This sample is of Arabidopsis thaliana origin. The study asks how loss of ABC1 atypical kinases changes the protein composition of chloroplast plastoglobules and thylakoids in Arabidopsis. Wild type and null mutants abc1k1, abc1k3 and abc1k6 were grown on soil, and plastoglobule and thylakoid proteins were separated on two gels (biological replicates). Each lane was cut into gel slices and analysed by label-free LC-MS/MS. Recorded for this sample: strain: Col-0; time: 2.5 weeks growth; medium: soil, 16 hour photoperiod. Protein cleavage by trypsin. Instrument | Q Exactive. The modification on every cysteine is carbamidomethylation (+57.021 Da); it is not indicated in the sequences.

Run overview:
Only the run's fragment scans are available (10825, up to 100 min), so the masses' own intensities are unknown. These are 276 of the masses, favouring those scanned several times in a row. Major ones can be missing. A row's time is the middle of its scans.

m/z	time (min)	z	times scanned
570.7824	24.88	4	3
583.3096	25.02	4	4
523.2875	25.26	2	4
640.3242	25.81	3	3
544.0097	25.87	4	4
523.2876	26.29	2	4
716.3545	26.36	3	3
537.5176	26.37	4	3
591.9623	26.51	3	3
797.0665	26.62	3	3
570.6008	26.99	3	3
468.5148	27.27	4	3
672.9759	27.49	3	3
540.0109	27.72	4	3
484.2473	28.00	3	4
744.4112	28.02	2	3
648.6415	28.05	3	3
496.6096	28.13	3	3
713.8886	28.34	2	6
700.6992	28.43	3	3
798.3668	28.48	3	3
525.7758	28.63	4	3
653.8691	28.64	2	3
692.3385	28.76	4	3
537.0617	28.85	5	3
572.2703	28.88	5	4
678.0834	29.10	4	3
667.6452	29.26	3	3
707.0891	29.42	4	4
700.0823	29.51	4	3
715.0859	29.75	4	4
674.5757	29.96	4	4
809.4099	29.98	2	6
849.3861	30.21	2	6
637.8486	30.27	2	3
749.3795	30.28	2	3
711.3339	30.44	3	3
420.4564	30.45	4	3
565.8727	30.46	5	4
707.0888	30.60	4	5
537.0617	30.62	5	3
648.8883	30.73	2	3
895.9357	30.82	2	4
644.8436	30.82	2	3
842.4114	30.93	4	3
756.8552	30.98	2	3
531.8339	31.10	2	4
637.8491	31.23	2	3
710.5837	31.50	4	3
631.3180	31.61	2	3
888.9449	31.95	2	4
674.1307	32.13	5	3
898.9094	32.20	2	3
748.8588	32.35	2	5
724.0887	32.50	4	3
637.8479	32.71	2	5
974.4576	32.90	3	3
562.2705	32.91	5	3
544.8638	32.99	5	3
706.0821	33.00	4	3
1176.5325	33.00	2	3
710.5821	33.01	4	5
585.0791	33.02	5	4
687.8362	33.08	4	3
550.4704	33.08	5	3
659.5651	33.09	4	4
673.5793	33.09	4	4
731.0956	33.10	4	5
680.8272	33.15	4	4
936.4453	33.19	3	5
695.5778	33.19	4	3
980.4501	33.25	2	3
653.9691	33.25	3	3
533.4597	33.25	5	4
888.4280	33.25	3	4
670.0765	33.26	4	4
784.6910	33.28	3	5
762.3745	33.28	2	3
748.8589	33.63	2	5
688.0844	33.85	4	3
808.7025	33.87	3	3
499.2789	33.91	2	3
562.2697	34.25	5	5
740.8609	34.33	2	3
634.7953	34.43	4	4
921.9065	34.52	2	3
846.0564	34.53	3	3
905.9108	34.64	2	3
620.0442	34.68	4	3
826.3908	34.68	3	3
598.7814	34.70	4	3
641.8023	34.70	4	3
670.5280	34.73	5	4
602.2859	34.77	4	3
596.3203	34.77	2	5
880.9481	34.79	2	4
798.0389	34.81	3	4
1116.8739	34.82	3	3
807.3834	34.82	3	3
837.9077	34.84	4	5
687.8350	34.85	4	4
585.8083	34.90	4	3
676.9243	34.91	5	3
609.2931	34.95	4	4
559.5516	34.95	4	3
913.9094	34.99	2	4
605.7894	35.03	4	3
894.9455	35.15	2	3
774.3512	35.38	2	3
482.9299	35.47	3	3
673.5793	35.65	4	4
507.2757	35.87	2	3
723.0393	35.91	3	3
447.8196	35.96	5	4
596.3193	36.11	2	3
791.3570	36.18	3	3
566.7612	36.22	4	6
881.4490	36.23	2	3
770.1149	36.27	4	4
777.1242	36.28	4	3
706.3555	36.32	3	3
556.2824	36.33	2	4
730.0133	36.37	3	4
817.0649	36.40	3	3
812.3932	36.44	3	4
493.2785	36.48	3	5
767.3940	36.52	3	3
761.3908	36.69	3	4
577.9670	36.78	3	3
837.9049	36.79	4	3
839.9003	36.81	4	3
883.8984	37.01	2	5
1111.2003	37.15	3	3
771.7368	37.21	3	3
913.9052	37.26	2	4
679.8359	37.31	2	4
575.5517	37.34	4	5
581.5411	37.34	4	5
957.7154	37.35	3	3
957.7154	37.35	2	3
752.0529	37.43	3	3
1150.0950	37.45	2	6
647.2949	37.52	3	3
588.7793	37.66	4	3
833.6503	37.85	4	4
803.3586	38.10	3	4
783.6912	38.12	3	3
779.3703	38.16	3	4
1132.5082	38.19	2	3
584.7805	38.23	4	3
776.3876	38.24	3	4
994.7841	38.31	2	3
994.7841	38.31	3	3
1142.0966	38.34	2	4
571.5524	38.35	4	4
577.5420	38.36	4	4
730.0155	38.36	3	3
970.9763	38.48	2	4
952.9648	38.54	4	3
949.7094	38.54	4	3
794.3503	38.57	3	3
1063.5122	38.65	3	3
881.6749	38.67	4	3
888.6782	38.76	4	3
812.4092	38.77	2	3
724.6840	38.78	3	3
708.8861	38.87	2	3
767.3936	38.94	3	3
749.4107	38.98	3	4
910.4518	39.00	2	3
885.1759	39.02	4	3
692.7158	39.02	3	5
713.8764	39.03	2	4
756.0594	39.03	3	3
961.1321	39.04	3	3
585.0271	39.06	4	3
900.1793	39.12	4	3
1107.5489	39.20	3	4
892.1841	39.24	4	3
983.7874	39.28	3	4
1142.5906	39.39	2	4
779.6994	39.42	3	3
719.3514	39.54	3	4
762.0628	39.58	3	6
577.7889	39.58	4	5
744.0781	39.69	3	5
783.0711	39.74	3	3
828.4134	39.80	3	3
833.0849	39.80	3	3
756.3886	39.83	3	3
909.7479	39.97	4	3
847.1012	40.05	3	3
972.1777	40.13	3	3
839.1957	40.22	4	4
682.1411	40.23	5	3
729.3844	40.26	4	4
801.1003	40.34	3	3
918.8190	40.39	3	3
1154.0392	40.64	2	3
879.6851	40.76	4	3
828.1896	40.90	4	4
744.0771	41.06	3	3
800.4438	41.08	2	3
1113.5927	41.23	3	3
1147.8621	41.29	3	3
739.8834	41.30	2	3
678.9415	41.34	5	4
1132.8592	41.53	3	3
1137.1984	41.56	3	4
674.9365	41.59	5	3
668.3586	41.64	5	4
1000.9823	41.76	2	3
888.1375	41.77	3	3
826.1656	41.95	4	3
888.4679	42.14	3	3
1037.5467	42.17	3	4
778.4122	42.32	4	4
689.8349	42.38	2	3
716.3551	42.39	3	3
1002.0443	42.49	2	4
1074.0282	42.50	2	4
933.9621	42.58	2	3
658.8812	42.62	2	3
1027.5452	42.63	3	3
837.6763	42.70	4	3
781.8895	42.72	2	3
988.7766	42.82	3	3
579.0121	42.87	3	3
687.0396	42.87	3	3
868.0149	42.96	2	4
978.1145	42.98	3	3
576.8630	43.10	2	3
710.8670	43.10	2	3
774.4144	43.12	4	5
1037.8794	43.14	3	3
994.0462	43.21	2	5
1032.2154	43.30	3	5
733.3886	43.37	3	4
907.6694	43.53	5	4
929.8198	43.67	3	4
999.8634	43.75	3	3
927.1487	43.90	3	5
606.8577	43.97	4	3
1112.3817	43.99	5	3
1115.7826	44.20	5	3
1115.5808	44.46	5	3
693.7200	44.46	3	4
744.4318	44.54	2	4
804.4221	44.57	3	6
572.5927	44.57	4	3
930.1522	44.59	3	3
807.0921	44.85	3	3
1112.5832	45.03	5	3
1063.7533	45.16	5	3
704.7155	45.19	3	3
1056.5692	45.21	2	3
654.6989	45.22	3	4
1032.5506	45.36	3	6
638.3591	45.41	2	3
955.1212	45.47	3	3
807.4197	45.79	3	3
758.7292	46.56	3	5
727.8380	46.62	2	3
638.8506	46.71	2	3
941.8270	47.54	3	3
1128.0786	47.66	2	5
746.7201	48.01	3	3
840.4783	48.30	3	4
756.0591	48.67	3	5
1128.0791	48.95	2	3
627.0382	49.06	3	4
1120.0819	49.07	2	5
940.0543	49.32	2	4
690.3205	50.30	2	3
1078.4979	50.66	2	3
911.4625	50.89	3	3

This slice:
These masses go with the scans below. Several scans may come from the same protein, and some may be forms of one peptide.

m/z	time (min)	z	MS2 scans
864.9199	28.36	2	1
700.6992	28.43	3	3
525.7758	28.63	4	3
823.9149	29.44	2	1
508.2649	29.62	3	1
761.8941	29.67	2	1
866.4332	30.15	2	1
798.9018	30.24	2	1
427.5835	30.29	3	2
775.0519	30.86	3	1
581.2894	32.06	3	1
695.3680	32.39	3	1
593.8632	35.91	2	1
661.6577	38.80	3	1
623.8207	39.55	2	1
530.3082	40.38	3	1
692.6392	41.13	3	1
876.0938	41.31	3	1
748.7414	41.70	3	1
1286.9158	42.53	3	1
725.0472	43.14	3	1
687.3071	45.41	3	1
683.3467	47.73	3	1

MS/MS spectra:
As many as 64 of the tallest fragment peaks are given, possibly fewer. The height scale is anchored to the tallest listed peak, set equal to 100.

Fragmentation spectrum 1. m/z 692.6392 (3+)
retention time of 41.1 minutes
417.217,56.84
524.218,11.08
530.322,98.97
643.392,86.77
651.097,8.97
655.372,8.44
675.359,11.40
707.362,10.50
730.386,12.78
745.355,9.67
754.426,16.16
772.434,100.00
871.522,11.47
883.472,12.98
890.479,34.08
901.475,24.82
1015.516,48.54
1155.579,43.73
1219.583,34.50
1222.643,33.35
Fragment matches:
417.217,y3
524.218,b4
643.392,y5
754.426,y6-H2O
772.434,y6
883.472,y7-H2O
901.475,y7
1015.516,y8
1155.579,y10-CH4SO
1219.583,y10
Shortlist: {"NFFDWM(+15.99)GM(+15.99)NEEILNQR": "90%"}

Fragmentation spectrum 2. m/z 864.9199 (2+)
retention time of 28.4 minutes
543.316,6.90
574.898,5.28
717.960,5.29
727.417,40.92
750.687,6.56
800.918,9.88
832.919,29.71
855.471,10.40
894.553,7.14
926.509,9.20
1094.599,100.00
Fragment matches:
727.417,y6
832.919,precursor-CH4SO++
855.471,y7
926.509,y8
1094.599,y10
Shortlist: {"VDGSEM(+15.99)PAAQPLQVDR": "90%"}

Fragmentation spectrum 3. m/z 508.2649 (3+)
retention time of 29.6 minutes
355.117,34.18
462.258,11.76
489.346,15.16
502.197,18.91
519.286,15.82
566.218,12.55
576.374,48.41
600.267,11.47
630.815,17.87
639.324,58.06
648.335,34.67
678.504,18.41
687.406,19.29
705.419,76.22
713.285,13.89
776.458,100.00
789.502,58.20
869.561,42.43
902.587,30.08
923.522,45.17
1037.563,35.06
Fragment matches:
462.258,y8++
489.346,y4
519.286,y9++
576.374,y5
600.267,b5
639.324,y11-H2O++
648.335,y11++
687.406,y6-H2O
705.419,y6
776.458,y7
923.522,y8
1037.563,y9
Shortlist: {"NIEENFAESTIKK": "99%"}

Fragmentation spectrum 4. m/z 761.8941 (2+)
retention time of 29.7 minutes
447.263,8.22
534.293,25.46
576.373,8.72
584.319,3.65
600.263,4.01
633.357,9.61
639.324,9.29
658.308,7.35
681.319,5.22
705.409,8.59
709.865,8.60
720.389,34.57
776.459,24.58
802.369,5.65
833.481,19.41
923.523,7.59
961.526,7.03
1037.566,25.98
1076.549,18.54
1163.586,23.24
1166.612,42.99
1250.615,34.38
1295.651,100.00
Same neutral mass as scan 3, at another charge and at about the same time. The peaks in common include that scan's b5, y5, y6, y7, y8 and y9.
Fragment matches:
576.373,y5
600.263,b5
639.324,y11-H2O++
705.409,y6
776.459,y7
923.523,y8
1037.566,y9
1166.612,y10
1295.651,y11
Shortlist: {"NIEENFAESTIKK": "99%"}

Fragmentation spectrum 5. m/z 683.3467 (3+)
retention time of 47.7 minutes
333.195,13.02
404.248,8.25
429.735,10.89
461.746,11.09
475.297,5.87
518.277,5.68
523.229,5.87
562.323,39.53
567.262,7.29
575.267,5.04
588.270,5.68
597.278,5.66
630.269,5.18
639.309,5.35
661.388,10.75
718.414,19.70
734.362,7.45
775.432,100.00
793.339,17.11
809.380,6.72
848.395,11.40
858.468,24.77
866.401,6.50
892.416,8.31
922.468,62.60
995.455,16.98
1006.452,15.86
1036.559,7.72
Fragment matches:
404.248,y4
518.277,y11++
562.323,y6
567.262,b5
661.388,y7
718.414,y8
734.362,b7-NH3
775.432,y9
848.395,b8-H2O
858.468,y10-CH4SO
866.401,b8
922.468,y10
995.455,b9-H2O
Shortlist: {"GFTNFALDFLM(+15.99)GGVSAAVSK": "90%"}

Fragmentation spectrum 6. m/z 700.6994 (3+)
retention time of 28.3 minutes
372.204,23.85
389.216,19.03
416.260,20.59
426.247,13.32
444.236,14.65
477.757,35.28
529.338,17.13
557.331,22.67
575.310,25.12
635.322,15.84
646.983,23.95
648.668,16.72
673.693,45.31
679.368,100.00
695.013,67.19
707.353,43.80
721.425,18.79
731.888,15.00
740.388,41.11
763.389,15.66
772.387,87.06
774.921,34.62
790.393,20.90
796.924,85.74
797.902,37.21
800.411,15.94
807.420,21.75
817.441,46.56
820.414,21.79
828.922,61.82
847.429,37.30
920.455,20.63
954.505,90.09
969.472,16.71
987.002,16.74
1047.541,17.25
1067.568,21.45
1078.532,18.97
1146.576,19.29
Fragment matches:
389.216,y3
477.757,y8++
529.338,a5
557.331,b5
575.310,y5
679.368,precursor-CH4SO+++
695.013,precursor-NH3+++
740.388,b7-H2O
763.389,b13++
772.387,y13++
796.924,y14-CH4SO++
797.902,b14-H2O++
800.411,y7-NH3
817.441,y7
820.414,y14-NH3++
828.922,y14++
847.429,b15-H2O++
920.455,b16++
954.505,y8
1067.568,y9
1146.576,b10
Shortlist: {"KDSIISNQM(+15.99)IHELSVQNK": "90%"}

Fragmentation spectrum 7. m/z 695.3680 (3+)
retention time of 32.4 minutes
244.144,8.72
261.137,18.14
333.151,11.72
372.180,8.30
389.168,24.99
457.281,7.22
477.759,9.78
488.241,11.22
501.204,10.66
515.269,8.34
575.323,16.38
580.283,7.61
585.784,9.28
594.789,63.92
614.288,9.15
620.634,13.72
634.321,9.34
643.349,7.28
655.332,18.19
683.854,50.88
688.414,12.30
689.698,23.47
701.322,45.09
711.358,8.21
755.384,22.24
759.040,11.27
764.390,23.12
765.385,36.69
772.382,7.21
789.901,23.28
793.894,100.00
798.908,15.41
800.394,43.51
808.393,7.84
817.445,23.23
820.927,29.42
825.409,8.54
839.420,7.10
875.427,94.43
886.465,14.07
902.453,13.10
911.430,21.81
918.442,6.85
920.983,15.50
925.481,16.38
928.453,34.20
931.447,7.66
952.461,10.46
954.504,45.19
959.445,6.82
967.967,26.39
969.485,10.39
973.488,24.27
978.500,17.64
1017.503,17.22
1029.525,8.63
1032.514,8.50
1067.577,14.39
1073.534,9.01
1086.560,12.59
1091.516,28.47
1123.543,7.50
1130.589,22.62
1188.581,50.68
Relative to scan 6, the neutral mass is about 15.99 Da lighter. The peaks in common include that scan's y5, y7, y8, y8++ and y9. Shifted by that mass, divided by the ion's charge: that scan's b10 to 1130.589, b13++ to 755.384, y13++ to 764.390, y14++ to 820.927.
Fragment matches:
477.759,y8++
575.323,y5
634.321,b11++
655.332,y11-NH3++
689.698,precursor-NH3+++
755.384,b13++
764.390,y13++
789.901,b14-H2O++
798.908,b14++
817.445,y7
820.927,y14++
886.465,b8
920.983,y16++
954.504,y8
969.485,b17++
978.500,y17++
1017.503,b9
1067.577,y9
1130.589,b10
Shortlist: {"KDSIISNQMIHELSVQNK": "99%"}

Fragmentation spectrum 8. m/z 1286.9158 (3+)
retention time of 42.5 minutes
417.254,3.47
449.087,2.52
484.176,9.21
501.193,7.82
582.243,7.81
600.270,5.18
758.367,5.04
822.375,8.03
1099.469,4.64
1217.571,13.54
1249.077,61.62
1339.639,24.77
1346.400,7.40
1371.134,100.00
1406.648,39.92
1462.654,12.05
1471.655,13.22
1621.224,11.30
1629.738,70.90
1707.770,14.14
Fragment matches:
484.176,b4-NH3
501.193,b4
582.243,b5-H2O
600.270,b5
758.367,y6-CH4SO
822.375,y6
1099.469,b10-H2O
1249.077,y21++
1371.134,y23++
1406.648,y24++
1462.654,y25-NH3++
1621.224,y28-NH3++
1629.738,y28++
1707.770,y14
Shortlist: {"QDQEVSTEEAPFPSLFSEEGEDLDKIDEM(+15.99)EEIR at M+1": "60%", "something else": "40%"}

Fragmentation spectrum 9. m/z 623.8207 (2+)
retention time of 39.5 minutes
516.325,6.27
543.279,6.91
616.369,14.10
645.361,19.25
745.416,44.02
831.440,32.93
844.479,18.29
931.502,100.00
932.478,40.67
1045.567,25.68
Fragment matches:
616.369,y5
745.416,y6
844.479,y7
931.502,y8
Shortlist: {"EWSVENILEK": "90%"}

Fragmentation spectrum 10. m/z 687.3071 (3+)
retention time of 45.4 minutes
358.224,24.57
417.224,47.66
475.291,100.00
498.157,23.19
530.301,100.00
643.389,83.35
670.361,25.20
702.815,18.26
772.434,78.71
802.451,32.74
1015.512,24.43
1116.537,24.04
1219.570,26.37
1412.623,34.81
Against scan 1, the neutral mass is about 16.00 Da lighter. Recurring here: that scan's y3, y5, y6, y8 and y10.
Fragment matches:
417.224,y3
530.301,y4
643.389,y5
772.434,y6
1015.512,y8
1219.570,y10
Shortlist: {"NFFDWMGM(+15.99)NEEILNQR": "80%", "NFFDWM(+15.99)GMNEEILNQR": "5%"}
The peaks do not settle the modification site.

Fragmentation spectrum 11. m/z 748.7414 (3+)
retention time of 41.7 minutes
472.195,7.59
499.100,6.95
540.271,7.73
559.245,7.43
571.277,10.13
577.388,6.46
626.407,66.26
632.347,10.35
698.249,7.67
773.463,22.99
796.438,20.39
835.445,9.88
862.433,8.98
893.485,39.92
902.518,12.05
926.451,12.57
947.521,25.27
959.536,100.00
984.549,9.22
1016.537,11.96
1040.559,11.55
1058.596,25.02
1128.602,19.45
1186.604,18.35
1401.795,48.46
Fragment matches:
626.407,y5
773.463,y6
902.518,y7
959.536,y8
1058.596,y9
1186.604,b11
1401.795,y12
Shortlist: {"GVDSDQLKPVFVGEFPQLLR": "90%"}

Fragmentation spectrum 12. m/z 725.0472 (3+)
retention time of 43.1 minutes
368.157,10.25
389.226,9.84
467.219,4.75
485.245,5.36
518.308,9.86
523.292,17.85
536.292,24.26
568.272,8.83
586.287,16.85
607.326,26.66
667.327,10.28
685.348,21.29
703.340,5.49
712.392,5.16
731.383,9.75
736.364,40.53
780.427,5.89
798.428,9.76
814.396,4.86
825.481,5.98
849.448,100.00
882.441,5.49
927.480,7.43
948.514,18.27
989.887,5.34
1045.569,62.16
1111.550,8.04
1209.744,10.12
Fragment matches:
523.292,y10++
536.292,y5
568.272,b5-H2O
586.287,b5
607.326,y6
685.348,b6
736.364,y7
780.427,b7-H2O
798.428,b7
849.448,y8
927.480,b8
948.514,y9
1045.569,y10
Shortlist: {"TVEQQVLESNPVLEAFGNAK": "99%"}

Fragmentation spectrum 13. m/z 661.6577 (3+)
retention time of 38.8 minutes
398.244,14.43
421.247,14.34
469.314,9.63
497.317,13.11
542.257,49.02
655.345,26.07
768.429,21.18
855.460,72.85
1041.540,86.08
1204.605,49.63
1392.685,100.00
Fragment matches:
542.257,y4
655.345,y5
768.429,y6
855.460,y7
1041.540,y8
1204.605,y9
1392.685,y11
Shortlist: {"TFDQVSTYWSLIHEEK": "90%"}

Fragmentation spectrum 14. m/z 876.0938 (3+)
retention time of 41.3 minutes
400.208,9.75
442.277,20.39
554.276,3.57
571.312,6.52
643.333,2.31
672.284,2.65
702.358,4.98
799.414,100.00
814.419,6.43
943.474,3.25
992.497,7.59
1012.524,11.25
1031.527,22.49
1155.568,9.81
Fragment matches:
400.208,y7++
442.277,y4
571.312,y5
702.358,y6
799.414,y7
814.419,b7
1012.524,y9
Shortlist: {"LISELEELEGENEENVPMEPGIR": "90%"}

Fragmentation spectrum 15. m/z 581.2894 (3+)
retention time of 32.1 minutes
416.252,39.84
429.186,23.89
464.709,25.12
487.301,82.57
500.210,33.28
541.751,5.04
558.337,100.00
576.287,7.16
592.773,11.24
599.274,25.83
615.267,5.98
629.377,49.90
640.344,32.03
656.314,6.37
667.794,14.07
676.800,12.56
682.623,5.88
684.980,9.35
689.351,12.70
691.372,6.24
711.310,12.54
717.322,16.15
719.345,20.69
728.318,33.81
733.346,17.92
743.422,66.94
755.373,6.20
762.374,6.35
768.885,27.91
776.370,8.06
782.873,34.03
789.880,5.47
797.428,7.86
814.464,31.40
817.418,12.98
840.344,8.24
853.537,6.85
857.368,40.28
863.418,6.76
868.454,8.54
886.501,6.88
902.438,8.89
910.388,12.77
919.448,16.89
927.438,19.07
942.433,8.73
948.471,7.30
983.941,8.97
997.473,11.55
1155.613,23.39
Fragment matches:
487.301,y5
500.210,b4
558.337,y6
599.274,b5
629.377,y7
728.318,b6
743.422,y8
797.428,y9-NH3
814.464,y9
840.344,b7-NH3
857.368,b7
868.454,y10-NH3
910.388,b8-H2O
Shortlist: {"NQQEVEEAANAAAVAAR": "99%"}

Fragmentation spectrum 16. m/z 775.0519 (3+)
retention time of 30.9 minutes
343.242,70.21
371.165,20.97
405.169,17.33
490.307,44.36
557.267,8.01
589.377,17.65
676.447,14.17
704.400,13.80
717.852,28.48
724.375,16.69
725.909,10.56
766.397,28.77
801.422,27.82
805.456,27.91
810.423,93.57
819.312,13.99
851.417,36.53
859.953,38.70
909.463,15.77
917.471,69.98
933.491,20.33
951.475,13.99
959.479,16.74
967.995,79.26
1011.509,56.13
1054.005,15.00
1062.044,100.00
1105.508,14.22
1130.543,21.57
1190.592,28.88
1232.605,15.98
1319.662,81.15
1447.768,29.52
Fragment matches:
343.242,y3
371.165,b4-H2O
490.307,y4
589.377,y5
704.400,y6
724.375,y12++
766.397,y13-NH3++
801.422,y14-H2O++
805.456,y7
810.423,y14++
859.953,y15++
917.471,y16++
933.491,y8
959.479,y17-NH3++
967.995,y17++
1011.509,y18++
1062.044,y19++
1190.592,y10
1319.662,y11
1447.768,y12
Shortlist: {"EATSTDVATKEEQQTDVFPVK": "99%"}

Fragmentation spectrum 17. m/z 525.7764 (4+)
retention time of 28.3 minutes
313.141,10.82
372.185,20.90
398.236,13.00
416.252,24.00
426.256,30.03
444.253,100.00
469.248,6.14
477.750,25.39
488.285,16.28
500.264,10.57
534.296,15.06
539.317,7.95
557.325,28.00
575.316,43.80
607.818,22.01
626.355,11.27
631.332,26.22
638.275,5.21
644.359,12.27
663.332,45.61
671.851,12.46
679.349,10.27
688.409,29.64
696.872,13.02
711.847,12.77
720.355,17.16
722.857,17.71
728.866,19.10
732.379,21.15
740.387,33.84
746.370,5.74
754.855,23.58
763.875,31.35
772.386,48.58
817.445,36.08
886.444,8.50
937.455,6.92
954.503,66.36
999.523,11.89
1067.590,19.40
Same neutral mass as scan 6, at another charge and at about the same time. Shared peaks include scan 6's b5, y5, y7, y8, y8++, y9 and y13++.
Fragment matches:
372.185,y3-NH3
416.252,a4
444.253,b4
469.248,y8-NH3++
477.750,y8++
488.285,y4
534.296,y9++
539.317,b5-H2O
557.325,b5
575.316,y5
607.818,y10++
626.355,b6-H2O
644.359,b6
663.332,y11-NH3++
671.851,y11++
688.409,y6
696.872,y12-CH4SO++
720.355,y12-NH3++
728.866,y12++
740.387,b7-H2O
763.875,y13-NH3++
772.386,y13++
817.445,y7
954.503,y8
1067.590,y9
Shortlist: {"KDSIISNQM(+15.99)IHELSVQNK": "99%"}

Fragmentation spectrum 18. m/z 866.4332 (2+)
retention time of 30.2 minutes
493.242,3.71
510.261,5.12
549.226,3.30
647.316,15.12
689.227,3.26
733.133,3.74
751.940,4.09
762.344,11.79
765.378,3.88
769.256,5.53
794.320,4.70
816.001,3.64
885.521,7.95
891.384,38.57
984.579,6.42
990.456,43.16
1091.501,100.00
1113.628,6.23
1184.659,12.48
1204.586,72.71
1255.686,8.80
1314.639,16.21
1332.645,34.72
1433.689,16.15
Fragment matches:
647.316,y6
762.344,y7
891.384,y8
990.456,y9
1091.501,y10
1204.586,y11
1314.639,y12-H2O
1332.645,y12
1433.689,y13
Shortlist: {"LNATQLTVEDNAEASR": "99%"}

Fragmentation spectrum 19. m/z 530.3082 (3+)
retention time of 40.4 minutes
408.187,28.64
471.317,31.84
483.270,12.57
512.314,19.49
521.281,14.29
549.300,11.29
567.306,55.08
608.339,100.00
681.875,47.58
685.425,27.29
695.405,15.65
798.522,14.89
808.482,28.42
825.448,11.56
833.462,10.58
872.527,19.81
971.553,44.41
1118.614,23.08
Fragment matches:
521.281,internal PFYL
567.306,y4
608.339,y9++
681.875,y10++
695.405,y5
808.482,y6
971.553,y7
1118.614,y8
Shortlist: {"ILFPFYLKPWHK": "99%"}

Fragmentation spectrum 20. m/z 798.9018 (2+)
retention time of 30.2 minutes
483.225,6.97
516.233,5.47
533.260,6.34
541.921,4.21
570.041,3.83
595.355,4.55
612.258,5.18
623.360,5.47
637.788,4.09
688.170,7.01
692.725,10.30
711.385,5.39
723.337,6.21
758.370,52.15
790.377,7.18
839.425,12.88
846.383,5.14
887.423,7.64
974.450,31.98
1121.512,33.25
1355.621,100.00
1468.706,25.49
Fragment matches:
483.225,internal EPQQ
516.233,y4-NH3
533.260,y4
623.360,b5
758.370,y6
887.423,y7
974.450,y8
1121.512,y9
1355.621,y11
1468.706,y12
Shortlist: {"KLSFFSEPQQEEK": "99%"}

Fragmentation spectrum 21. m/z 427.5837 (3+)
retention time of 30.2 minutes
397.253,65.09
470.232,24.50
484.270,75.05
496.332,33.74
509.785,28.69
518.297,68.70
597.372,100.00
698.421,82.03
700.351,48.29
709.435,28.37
Fragment matches:
397.253,y3
470.232,b4
496.332,y4
518.297,y9-H2O++
597.372,y5
698.421,y6
Shortlist: {"NIQNLTTVLHK": "99%"}

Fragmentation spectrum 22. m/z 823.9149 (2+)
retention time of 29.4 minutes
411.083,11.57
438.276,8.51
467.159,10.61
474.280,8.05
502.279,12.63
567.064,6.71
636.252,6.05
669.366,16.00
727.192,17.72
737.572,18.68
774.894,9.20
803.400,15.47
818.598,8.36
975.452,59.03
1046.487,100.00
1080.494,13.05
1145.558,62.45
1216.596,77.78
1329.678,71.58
Fragment matches:
438.276,b5-CH4SO
803.400,y8
975.452,y10
1046.487,y11
1145.558,y12
1216.596,y13
1329.678,y14
Shortlist: {"M(+15.99)AVLAVAGDQSAAEAAR": "90%"}

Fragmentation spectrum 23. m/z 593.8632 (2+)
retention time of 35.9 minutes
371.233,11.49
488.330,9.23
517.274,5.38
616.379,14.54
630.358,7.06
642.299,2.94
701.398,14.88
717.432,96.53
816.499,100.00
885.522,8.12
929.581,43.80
Fragment matches:
371.233,b4
488.330,y4
616.379,y5
717.432,y6
816.499,y7
929.581,y8
Shortlist: {"GSLLVTQSILR": "90%"}

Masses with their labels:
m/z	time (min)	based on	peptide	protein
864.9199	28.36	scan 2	VDGSEM(+15.99)PAAQPLQVDR	BRM
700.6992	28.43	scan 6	KDSIISNQM(+15.99)IHELSVQNK	TIC214
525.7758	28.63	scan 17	KDSIISNQM(+15.99)IHELSVQNK	TIC214
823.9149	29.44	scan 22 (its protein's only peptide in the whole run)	M(+15.99)AVLAVAGDQSAAEAAR	JMJ30 (rests on one peptide)
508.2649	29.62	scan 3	NIEENFAESTIKK	TIC214
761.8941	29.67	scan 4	NIEENFAESTIKK	TIC214
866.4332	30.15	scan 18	LNATQLTVEDNAEASR	BRM
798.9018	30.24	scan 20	KLSFFSEPQQEEK	TIC214
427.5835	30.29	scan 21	NIQNLTTVLHK	TIC214
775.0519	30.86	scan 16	EATSTDVATKEEQQTDVFPVK	BRM
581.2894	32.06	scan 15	NQQEVEEAANAAAVAAR	BRM
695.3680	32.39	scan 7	KDSIISNQMIHELSVQNK	TIC214
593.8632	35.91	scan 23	GSLLVTQSILR	TIC214
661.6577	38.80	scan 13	TFDQVSTYWSLIHEEK	TIC214
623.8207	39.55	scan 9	EWSVENILEK	TIC214
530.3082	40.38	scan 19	ILFPFYLKPWHK	TIC214
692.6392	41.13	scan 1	NFFDWM(+15.99)GM(+15.99)NEEILNQR	TIC214
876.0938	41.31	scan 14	LISELEELEGENEENVPMEPGIR	TIC214
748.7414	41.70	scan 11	GVDSDQLKPVFVGEFPQLLR	NUP133
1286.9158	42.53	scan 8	QDQEVSTEEAPFPSLFSEEGEDLDKIDEM(+15.99)EEIR at M+1 (uncertain)	TIC214, if the peptide is right
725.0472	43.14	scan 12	TVEQQVLESNPVLEAFGNAK	XI-K (or a close relative)
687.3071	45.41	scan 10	NFFDWMGM(+15.99)NEEILNQR (site uncertain)	TIC214
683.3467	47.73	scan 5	GFTNFALDFLM(+15.99)GGVSAAVSK	AAC1

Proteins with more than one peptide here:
- Scans 1, 3, 4, 6, 7, 9, 10, 13, 14, 17, 19, 20, 21 and 23: 10 peptides of Protein TIC 214 (TIC214, P56785). These scans cover residues 425-440, 458-467, 552-564, 611-633, 774-784, 849-860, 982-999, 1396-1411, 1510-1522 and 1717-1727 of its 1786 residues. Scan 8 may belong here too.
- Scans 2, 15, 16 and 18: 4 peptides of ATP-dependent helicase BRM (BRM, Q6EVK6). These scans cover residues 578-598, 901-917, 1798-1813 and 1863-1878 of its 2193 residues.